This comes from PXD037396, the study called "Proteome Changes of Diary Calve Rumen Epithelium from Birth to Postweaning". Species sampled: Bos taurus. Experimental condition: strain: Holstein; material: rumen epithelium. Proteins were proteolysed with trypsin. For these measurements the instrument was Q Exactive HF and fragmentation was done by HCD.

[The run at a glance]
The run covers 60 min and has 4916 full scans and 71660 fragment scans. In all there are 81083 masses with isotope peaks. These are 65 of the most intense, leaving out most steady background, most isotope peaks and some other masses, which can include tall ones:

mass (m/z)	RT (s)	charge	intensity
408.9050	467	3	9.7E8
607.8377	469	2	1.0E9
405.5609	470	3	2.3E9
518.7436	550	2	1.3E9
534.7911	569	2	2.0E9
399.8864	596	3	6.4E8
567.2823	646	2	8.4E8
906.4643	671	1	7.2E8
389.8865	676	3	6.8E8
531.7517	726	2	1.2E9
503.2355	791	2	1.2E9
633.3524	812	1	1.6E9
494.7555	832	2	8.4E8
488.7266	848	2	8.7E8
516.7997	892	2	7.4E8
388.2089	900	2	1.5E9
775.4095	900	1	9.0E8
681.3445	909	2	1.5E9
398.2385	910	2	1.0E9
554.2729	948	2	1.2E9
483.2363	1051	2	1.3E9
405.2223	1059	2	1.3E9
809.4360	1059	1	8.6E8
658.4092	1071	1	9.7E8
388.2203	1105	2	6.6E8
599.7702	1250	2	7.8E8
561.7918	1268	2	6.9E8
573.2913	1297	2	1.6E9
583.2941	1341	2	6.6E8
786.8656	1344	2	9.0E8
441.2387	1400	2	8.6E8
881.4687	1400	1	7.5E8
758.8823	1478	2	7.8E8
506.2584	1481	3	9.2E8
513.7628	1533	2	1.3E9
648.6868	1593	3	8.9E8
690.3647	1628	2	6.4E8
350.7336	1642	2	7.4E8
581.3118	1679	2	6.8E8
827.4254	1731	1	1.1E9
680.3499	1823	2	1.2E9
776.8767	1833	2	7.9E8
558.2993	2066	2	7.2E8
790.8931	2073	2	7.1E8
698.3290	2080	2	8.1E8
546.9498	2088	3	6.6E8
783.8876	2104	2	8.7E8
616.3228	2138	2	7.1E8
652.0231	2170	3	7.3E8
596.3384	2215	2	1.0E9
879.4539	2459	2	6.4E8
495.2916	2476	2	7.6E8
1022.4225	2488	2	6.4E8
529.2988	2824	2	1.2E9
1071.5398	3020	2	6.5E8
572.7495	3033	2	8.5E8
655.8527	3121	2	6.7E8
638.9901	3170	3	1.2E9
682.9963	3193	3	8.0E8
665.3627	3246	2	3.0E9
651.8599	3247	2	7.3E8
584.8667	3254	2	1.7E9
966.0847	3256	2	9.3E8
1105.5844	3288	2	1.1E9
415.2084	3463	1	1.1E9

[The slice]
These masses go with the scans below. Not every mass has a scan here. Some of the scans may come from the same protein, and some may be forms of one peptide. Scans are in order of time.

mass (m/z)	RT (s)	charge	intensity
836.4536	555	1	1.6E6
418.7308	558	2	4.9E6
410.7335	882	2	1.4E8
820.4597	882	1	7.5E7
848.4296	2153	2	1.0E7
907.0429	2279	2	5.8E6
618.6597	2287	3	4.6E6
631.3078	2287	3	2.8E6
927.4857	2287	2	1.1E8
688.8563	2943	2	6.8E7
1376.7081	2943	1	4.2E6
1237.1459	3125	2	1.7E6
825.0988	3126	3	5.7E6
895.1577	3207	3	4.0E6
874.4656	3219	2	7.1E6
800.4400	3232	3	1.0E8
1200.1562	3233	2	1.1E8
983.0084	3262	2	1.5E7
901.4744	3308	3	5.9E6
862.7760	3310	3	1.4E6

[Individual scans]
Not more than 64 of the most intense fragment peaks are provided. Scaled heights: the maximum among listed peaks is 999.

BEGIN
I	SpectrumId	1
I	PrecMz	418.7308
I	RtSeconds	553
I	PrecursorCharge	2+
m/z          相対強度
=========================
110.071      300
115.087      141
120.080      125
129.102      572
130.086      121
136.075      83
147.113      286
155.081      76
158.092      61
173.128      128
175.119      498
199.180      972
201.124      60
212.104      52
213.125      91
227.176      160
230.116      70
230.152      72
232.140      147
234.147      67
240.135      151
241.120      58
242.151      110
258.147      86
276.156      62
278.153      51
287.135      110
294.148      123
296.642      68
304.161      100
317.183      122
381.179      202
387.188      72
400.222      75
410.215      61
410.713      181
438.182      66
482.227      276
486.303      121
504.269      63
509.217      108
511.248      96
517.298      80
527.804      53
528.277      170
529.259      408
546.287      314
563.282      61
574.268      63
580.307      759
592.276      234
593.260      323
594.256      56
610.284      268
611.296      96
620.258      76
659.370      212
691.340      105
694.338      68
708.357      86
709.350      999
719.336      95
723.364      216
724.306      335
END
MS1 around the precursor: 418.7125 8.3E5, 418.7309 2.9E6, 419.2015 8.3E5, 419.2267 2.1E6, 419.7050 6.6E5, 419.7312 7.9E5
Potential peptides:
- LLQTSM(+15.99)K - 99%
From: Alpha-2-macroglobulin like 1 (A2ML1, F1MB32)
What each peak is: 199.180 = a2 | 129.102 = y1-H2O | 593.260 = y5-NH3 | 546.287 = y5-CH4SO | 147.113 = y1 | 482.227 = y4 | 610.284 = y5 | 592.276 = y5-H2O | 723.364 = y6 | 659.370 = y6-CH4SO | 381.179 = y3 | 227.176 = b2 | 294.148 = y2 | 317.183 = y3-CH4SO | 130.086 = y1-NH3 | 296.642 = y5-H2O²⁺ | 410.215 = precursor-NH3²⁺

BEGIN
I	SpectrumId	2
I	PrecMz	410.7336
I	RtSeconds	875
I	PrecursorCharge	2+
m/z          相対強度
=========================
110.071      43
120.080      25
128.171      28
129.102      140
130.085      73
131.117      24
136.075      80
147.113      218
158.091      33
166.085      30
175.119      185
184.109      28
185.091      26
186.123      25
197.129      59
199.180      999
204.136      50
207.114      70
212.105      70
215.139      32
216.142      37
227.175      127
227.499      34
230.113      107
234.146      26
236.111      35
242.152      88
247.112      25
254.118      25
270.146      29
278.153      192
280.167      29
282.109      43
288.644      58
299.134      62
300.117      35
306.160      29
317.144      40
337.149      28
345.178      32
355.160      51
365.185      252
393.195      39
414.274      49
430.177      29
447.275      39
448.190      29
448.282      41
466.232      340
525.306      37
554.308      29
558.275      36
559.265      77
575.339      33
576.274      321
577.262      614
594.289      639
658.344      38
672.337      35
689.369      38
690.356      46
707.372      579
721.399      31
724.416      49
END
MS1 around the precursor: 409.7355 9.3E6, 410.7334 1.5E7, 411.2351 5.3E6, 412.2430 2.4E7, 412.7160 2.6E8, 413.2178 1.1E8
Relative to scan 1, this peptide measures about 15.99 Da lighter. Shared peaks include scan 1's b2 and y1. Moved by the same mass: that scan's y2 to 278.153, y3 to 365.185, y4 to 466.232, y5 to 594.289, y6 to 707.372.
Potential peptides:
- LLQTSMK - 99%
From: Alpha-2-macroglobulin like 1 (A2ML1, F1MB32)
What each peak is: 199.180 = a2 | 594.289 = y5 | 577.262 = y5-NH3 | 707.372 = y6 | 466.232 = y4 | 576.274 = y5-H2O | 365.185 = y3 | 147.113 = y1 | 278.153 = y2 | 129.102 = y1-H2O | 227.175 = b2 | 230.113 = internal-QT | 242.152 = internal-LQ | 130.085 = y1-NH3 | 212.105 = internal-QT-H2O | 299.134 = internal-QTS-H2O | 288.644 = y5-H2O²⁺ | 317.144 = internal-QTS | 689.369 = y6-H2O | 525.306 = b5-H2O

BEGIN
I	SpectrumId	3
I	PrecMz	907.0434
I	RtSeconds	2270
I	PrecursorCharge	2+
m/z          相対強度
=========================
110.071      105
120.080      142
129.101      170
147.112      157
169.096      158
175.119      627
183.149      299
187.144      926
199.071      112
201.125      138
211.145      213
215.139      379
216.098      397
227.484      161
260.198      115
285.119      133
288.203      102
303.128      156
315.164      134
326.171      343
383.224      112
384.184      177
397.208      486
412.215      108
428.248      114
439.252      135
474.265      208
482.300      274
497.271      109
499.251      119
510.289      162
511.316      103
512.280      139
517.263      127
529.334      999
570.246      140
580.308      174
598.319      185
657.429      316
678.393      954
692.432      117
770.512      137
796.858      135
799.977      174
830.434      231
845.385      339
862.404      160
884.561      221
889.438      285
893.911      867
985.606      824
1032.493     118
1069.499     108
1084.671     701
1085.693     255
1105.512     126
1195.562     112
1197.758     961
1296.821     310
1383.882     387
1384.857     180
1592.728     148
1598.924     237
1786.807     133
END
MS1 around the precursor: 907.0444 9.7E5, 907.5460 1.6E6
Potential peptides:
- TISQSVLVTNLKPATIK - 99%
From: Alpha-2-macroglobulin like 1 (A2ML1, F1MB32)
What each peak is: 529.334 = y5 | 1197.758 = y11 | 187.144 = a2 | 985.606 = y9 | 1084.671 = y10 | 216.098 = internal-SQ | 215.139 = b2 | 657.429 = y6 | 1296.821 = y12 | 1598.924 = y15 | 884.561 = y8 | 598.319 = b6-H2O | 799.977 = y15²⁺ | 129.101 = y1-H2O | 169.096 = internal-PA | 147.112 = y1 | 303.128 = internal-SQS | 201.125 = internal-IS | 770.512 = y7 | 315.164 = internal-QSV | 285.119 = internal-SQS-H2O | 517.263 = b5 | 499.251 = b5-H2O | 692.432 = y13²⁺ | 260.198 = y2 | 428.248 = internal-QSVL | 412.215 = b4-H2O | 511.316 = y5-H2O

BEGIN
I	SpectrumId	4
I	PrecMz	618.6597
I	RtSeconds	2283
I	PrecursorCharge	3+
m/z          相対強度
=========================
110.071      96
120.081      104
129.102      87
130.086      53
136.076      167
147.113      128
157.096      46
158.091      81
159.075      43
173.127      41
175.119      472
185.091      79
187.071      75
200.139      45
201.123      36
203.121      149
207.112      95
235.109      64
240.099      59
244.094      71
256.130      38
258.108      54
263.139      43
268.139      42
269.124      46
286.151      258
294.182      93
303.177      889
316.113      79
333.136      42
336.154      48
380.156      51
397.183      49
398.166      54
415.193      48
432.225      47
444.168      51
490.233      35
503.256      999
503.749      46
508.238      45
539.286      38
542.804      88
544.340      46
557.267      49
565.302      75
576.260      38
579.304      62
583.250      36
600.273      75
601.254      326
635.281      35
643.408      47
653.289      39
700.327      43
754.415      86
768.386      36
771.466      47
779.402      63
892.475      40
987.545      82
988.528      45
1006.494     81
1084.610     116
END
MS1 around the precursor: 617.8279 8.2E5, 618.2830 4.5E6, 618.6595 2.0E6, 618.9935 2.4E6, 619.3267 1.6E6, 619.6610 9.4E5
Potential peptides:
- YATTAYVPSEQVNLAVK - 99%
From: Alpha-2-macroglobulin like 1 (A2ML1, F1MB32)
What each peak is: 136.076 = imm. Y | 147.113 = y1 | 1084.610 = y10 | 207.112 = a2 | 542.804 = y10²⁺ | 129.102 = y1-H2O | 987.545 = y9 | 235.109 = b2 | 130.086 = y1-NH3 | 336.154 = b3 | 643.408 = y6 | 771.466 = y7 | 544.340 = y5 | 508.238 = b5 | 653.289 = b6-H2O | 490.233 = b5-H2O

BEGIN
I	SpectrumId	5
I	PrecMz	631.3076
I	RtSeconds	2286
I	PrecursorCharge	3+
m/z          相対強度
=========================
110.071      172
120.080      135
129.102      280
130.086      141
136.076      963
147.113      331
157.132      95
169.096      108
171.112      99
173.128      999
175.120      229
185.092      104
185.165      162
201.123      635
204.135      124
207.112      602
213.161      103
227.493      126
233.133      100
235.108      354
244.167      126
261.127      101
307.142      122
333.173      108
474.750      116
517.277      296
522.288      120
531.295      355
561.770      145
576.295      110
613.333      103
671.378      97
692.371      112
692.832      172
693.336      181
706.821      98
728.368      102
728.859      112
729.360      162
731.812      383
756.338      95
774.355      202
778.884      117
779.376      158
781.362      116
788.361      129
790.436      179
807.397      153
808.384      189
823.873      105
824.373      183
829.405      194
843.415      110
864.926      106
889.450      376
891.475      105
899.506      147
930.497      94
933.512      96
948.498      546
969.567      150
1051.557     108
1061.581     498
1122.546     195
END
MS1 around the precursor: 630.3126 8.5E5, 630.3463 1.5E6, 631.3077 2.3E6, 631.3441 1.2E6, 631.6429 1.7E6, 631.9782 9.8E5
Potential peptides:
- YATTAYVPSEQVNLAVK + a calcium ion in place of two protons (+37.947 Da) (site open) - 40%
From: Alpha-2-macroglobulin like 1 (A2ML1, F1MB32), if the peptide is right
What each peak is: 136.076 = imm. Y | 207.112 = a2 | 235.108 = b2 | 147.113 = y1 | 129.102 = y1-H2O | 1122.546 = y10 | 829.405 = y15²⁺ | 561.770 = y10²⁺ | 130.086 = y1-NH3 | 778.884 = y14²⁺ | 864.926 = y16²⁺ | 728.368 = y13²⁺

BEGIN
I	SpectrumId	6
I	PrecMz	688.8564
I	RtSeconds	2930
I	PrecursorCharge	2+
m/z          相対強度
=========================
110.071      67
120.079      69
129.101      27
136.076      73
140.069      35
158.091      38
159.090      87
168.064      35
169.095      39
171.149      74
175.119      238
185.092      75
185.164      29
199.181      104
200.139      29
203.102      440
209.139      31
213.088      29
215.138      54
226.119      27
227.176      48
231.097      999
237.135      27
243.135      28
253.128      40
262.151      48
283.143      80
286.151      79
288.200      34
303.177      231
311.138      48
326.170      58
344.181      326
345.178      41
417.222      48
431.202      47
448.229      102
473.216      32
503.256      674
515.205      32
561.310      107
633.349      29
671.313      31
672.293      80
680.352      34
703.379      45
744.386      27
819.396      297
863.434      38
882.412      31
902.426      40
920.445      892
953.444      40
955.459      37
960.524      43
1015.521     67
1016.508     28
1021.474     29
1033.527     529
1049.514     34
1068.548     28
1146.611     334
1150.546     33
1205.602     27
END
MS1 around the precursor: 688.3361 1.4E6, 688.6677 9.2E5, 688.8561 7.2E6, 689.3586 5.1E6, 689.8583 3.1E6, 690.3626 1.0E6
Potential peptides:
- TELLTEEIWSR - 99%
From: Alpha-2-macroglobulin like 1 (A2ML1, F1MB32)
What each peak is: 231.097 = b2 | 920.445 = y7 | 1033.527 = y8 | 203.102 = a2 | 1146.611 = y9 | 344.181 = b3 | 819.396 = y6 | 175.119 = y1 | 561.310 = y4 | 199.181 = internal-LL-CO | 448.229 = y3 | 159.090 = imm. W | 1015.521 = y8-H2O | 326.170 = b3-H2O | 215.138 = internal-LT | 262.151 = y2 | 227.176 = internal-LL | 431.202 = y3-NH3 | 902.426 = y7-H2O | 158.091 = y1-NH3 | 213.088 = b2-H2O | 243.135 = internal-EL | 1016.508 = y8-NH3

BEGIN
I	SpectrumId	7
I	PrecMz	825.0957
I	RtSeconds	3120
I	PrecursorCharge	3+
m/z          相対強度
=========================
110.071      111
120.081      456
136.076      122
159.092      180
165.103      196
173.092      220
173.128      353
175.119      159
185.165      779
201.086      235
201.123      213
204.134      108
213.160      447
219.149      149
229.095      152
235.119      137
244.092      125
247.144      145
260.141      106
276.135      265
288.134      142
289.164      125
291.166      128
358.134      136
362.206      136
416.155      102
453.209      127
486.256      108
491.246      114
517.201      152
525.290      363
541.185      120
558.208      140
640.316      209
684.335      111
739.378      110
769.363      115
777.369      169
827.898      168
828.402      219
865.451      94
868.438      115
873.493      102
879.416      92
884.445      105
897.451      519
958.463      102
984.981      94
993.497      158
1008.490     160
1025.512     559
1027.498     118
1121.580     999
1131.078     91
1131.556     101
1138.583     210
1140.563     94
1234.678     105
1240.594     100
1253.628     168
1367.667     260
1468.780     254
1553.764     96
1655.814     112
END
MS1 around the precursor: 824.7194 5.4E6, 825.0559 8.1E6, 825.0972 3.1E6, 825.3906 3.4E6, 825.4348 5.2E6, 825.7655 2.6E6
Potential peptides:
- LVFQQEM(+15.99)LPHIPGVYTLEASGK - 90%
From: Alpha-2-macroglobulin like 1 (A2ML1, F1MB32)
What each peak is: 1121.580 = y11 | 185.165 = a2 | 120.081 = imm. F | 213.160 = b2 | 1468.780 = y14 | 173.092 = y4-NH3²⁺ | 993.497 = y18²⁺ | 362.206 = y4 | 291.166 = y3 | 136.076 = imm. Y | 868.438 = y8 | 491.246 = y5 | 110.071 = imm. H | 204.134 = y2 | 1234.678 = y12 | 984.981 = y18-NH3²⁺ | 1131.078 = y20²⁺
Probably co-isolated: AENNEFITWNDIQASVDHVNR [z=3] - 175.119 = y1 | 201.086 = b2 | 289.164 = y2 | 525.290 = y4 | 640.316 = y5 | 897.451 = y8 | 1025.512 = y9 | 1253.628 = y11 | 1367.667 = y12

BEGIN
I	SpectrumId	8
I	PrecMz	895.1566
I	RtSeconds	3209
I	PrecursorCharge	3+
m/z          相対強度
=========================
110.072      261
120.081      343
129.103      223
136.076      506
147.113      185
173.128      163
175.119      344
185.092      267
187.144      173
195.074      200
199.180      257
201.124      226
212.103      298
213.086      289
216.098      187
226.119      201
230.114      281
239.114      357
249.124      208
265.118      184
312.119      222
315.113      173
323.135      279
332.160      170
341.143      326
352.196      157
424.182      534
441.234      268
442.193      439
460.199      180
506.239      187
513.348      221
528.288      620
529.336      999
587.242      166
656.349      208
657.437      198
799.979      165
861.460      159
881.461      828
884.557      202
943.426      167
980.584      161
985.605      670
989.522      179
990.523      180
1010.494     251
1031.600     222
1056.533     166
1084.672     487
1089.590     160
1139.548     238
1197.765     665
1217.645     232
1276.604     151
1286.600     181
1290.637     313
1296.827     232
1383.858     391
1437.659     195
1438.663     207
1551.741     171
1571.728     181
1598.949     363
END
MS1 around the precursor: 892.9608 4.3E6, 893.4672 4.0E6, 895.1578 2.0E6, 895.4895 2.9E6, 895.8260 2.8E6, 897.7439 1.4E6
Compared with scan 3, this peptide measures about 870.38 Da heavier. Shared peaks include that scan's y5, y8, y9, y10, y11, y12, y15 and y15²⁺.
Potential peptides:
- ETQTYTFTISQSVLVTNLKPATIK - 99%
From: Alpha-2-macroglobulin like 1 (A2ML1, F1MB32)
What each peak is: 529.336 = y5 | 985.605 = y9 | 1197.765 = y11 | 136.076 = imm. Y | 1084.672 = y10 | 442.193 = b4-H2O | 1383.858 = y13 | 1598.949 = y15 | 120.081 = imm. F | 341.143 = b3-H2O | 213.086 = b2-H2O | 1296.827 = y12 | 129.103 = y1-H2O | 884.557 = y8 | 147.113 = y1 | 799.979 = y15²⁺ | 980.584 = y18²⁺

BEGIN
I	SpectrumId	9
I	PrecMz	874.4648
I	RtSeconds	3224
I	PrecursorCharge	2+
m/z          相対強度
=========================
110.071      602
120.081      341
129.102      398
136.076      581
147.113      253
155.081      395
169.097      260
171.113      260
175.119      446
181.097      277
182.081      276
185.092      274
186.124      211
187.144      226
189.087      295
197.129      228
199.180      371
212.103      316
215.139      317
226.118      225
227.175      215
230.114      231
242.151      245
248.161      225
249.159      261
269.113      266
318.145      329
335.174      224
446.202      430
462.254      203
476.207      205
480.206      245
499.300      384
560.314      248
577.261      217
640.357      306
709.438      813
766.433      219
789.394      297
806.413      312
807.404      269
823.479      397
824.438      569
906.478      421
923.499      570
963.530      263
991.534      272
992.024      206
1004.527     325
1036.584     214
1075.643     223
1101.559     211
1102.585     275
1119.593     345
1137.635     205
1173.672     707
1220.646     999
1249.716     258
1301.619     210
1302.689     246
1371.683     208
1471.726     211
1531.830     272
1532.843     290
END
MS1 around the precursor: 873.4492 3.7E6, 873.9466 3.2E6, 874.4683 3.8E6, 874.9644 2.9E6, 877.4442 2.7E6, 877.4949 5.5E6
Potential peptides:
- QHTSLGSLVLTIQTSY - 90%
From: Alpha-2-macroglobulin like 1 (A2ML1, F1MB32)
What each peak is: 110.071 = imm. H | 136.076 = imm. Y | 923.499 = b9 | 824.438 = b8 | 906.478 = b9-NH3 | 806.413 = b8-H2O | 182.081 = y1 | 807.404 = b8-NH3 | 269.113 = y2 | 560.314 = b11-H2O²⁺ | 480.206 = y4-H2O | 1036.584 = b10 | 1137.635 = b11 | 462.254 = b9²⁺

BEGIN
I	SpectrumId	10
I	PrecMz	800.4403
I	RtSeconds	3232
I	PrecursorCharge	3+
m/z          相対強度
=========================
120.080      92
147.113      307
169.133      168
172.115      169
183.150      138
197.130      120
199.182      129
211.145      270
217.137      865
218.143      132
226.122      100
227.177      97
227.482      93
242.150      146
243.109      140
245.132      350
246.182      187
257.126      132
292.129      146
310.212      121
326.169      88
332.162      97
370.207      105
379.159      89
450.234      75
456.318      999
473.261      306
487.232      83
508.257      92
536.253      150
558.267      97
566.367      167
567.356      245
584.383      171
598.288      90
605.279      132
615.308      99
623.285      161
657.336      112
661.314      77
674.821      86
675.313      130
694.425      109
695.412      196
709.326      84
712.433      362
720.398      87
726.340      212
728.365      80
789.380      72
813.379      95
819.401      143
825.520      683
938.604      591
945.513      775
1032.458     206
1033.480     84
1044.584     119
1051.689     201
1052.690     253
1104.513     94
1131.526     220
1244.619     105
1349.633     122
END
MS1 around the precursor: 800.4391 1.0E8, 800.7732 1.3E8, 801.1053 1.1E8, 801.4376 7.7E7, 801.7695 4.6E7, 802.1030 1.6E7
Potential peptides:
- MLSGFSPVEGTNQLLLQQPLVK - 99%
From: Alpha-2-macroglobulin like 1 (A2ML1, F1MB32)
What each peak is: 456.318 = y4 | 217.137 = a2 | 825.520 = y7 | 938.604 = y8 | 712.433 = y6 | 245.132 = b2 | 147.113 = y1 | 211.145 = internal-PL | 1052.690 = y9 isotope | 567.356 = y5-NH3 | 1051.689 = y9 | 695.412 = y6-NH3 | 246.182 = y2 | 584.383 = y5 | 169.133 = internal-PV-CO | 623.285 = b6 | 536.253 = b5 | 292.129 = internal-SGF | 242.150 = internal-QL | 819.401 = b8 | 243.109 = internal-NQ | 183.150 = internal-PL-CO | 257.126 = internal-QQ | 605.279 = b6-H2O | 218.143 = a2 isotope | 199.182 = internal-LL-CO | 310.212 = internal-PLV | 197.130 = internal-PV | 370.207 = internal-LQQ | 227.177 = internal-LL | 332.162 = b3 | 120.080 = imm. F | 508.257 = a5 | 598.288 = internal-PVEGTN | 379.159 = internal-SGFS | 326.169 = internal-PVE

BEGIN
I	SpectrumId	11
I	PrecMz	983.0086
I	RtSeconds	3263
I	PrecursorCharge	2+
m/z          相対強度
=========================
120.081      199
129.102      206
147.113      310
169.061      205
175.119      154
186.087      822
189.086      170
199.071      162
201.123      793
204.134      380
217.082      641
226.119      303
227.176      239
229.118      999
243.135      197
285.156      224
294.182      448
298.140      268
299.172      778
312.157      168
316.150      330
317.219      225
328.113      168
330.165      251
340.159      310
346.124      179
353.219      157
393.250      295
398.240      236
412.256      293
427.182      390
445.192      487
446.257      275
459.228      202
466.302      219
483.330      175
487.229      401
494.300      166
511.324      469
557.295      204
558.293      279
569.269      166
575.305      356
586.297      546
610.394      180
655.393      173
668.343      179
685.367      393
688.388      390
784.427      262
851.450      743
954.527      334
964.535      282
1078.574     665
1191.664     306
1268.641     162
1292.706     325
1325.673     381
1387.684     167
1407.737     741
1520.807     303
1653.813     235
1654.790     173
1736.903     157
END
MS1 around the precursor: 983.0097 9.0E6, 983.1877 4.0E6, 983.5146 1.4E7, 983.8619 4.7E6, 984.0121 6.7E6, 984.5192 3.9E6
Potential peptides:
- VESEIDTLNIYLEELGK - 99%
From: Alpha-2-macroglobulin like 1 (A2ML1, F1MB32)
What each peak is: 229.118 = b2 | 201.123 = a2 | 851.450 = y7 | 1407.737 = y12 | 1078.574 = y9 | 217.082 = internal-ES | 445.192 = b4 | 427.182 = b4-H2O | 688.388 = y6 | 204.134 = y2 | 575.305 = y5 | 316.150 = b3 | 1292.706 = y11 | 147.113 = y1 | 1191.664 = y10 | 1520.807 = y13 | 964.535 = y8 | 446.257 = y4 | 298.140 = b3-H2O | 330.165 = internal-SEI | 317.219 = y3 | 129.102 = y1-H2O | 557.295 = y5-H2O | 243.135 = internal-EI | 346.124 = internal-ESE | 189.086 = internal-ES-CO | 328.113 = internal-ESE-H2O | 312.157 = internal-SEI-H2O | 199.071 = internal-ES-H2O | 1736.903 = y15

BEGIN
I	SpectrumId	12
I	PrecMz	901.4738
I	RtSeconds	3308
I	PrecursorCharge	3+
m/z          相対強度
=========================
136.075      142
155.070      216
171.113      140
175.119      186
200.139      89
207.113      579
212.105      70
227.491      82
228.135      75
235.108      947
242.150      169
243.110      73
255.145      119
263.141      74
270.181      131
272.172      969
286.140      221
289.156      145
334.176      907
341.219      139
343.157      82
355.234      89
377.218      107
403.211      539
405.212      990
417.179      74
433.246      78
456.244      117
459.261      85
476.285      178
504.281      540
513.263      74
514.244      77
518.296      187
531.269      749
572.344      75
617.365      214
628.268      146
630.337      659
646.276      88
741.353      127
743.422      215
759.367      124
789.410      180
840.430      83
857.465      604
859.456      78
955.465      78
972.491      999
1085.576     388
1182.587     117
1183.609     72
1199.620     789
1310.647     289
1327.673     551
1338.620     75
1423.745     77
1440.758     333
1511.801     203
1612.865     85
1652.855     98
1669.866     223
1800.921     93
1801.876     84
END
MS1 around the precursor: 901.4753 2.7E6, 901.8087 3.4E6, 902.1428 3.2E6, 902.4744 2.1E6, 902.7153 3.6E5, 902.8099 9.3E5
Potential peptides:
- AYVAVLGDIMGTALQNLDNLVQMPR - 99%
From: Alpha-2-macroglobulin like 1 (A2ML1, F1MB32)
What each peak is: 972.491 = y8 | 405.212 = b4 | 272.172 = y2 | 235.108 = b2 | 334.176 = b3 | 1199.620 = y10 | 531.269 = y4 | 630.337 = y5 | 857.465 = y7 | 207.113 = a2 | 1327.673 = y11 | 504.281 = b5 | 403.211 = y3 | 1085.576 = y9 | 1440.758 = y12 | 1310.647 = y11-NH3 | 1669.866 = y15 | 286.140 = internal-LGD | 743.422 = y6 | 617.365 = b6 | 1511.801 = y13 | 175.119 = y1 | 789.410 = b8 | 476.285 = a5 | 242.150 = internal-LQ | 136.075 = imm. Y | 171.113 = internal-VA | 341.219 = internal-LVQ | 270.181 = internal-VAV | 255.145 = y2-NH3 | 1182.587 = y10-NH3 | 456.244 = internal-LDNL | 377.218 = a4 | 1800.921 = y16 | 200.139 = internal-NL-CO | 840.430 = y7-NH3 | 433.246 = internal-YVAV | 955.465 = y8-NH3 | 1423.745 = y12-NH3 | 514.244 = y4-NH3 | 228.135 = internal-NL | 513.263 = y4-H2O | 263.141 = internal-YV | 417.179 = internal-GDIM | 243.110 = internal-QN

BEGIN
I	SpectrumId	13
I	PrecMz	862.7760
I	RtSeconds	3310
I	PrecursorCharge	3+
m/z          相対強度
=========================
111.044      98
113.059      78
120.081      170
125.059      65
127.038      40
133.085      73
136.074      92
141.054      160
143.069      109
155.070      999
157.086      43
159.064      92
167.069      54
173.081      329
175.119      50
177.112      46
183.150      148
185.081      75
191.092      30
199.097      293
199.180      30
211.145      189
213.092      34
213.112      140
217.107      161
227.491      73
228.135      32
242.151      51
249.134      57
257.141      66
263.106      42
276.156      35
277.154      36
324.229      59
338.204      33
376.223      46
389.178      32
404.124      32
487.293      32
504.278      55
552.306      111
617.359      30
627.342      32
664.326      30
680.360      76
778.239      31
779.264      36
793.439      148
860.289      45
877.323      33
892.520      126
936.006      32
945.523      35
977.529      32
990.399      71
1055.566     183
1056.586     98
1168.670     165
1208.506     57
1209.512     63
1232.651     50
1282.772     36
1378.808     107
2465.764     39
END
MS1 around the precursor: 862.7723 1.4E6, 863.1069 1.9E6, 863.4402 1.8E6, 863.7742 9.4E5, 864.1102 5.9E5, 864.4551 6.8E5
Potential peptides:
- GC(+57.02)GEQN(+0.98)MVLFAPIIYVLQYLEK - 80%
- GC(+57.02)GEQ(+0.98)NMVLFAPIIYVLQYLEK - 15%
From: Alpha-2-macroglobulin like 1 (A2ML1, F1MB32)
What each peak is for the leading candidate: 1055.566 = y8 | 120.081 = imm. F | 1168.670 = y9 | 793.439 = y6 | 892.520 = y7 | 552.306 = y4 | 1378.808 = y11 | 136.074 = imm. Y | 680.360 = y5 | 990.399 = b9 | 1209.512 = b11 isotope | 324.229 = internal-PII | 1208.506 = b11 | 376.223 = internal-IYV | 860.289 = b8-NH3 | 276.156 = y2 | 877.323 = b8 | 404.124 = b4 | 487.293 = internal-PIIY | 778.239 = b7

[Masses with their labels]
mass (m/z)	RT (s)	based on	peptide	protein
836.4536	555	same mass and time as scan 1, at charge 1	LLQTSM(+15.99)K	A2ML1
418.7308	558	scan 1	LLQTSM(+15.99)K	A2ML1
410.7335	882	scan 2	LLQTSMK	A2ML1
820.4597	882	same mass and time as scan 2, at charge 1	LLQTSMK	A2ML1
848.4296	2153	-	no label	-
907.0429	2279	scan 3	TISQSVLVTNLKPATIK	A2ML1
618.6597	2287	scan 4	YATTAYVPSEQVNLAVK	A2ML1
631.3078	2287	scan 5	YATTAYVPSEQVNLAVK with a calcium ion in place of two protons (+37.947 Da) (unlocalised) (only a guess)	A2ML1, if the peptide is right
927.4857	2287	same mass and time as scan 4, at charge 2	YATTAYVPSEQVNLAVK	A2ML1
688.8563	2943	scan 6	TELLTEEIWSR	A2ML1
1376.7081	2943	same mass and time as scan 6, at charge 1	TELLTEEIWSR	A2ML1
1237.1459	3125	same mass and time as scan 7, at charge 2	LVFQQEM(+15.99)LPHIPGVYTLEASGK	A2ML1
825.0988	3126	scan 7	LVFQQEM(+15.99)LPHIPGVYTLEASGK	A2ML1
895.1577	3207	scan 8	ETQTYTFTISQSVLVTNLKPATIK	A2ML1
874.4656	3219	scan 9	QHTSLGSLVLTIQTSY	A2ML1
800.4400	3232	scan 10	MLSGFSPVEGTNQLLLQQPLVK	A2ML1
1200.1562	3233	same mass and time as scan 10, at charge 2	MLSGFSPVEGTNQLLLQQPLVK	A2ML1
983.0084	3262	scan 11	VESEIDTLNIYLEELGK	A2ML1
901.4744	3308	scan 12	AYVAVLGDIMGTALQNLDNLVQMPR	A2ML1
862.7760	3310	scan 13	GC(+57.02)GEQN(+0.98)MVLFAPIIYVLQYLEK (site uncertain)	A2ML1

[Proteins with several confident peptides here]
- Scans 1, 2, 3, 4, 6, 7, 8, 9, 10, 11, 12 and 13: 11 peptides of Alpha-2-macroglobulin like 1 (A2ML1, F1MB32). These scans cover residues 948-1005, 1086-1092, 1255-1271, 1288-1309, 1344-1359, 1375-1396 and 1398-1438 of its 1458 residues. Scan 5 may belong here too.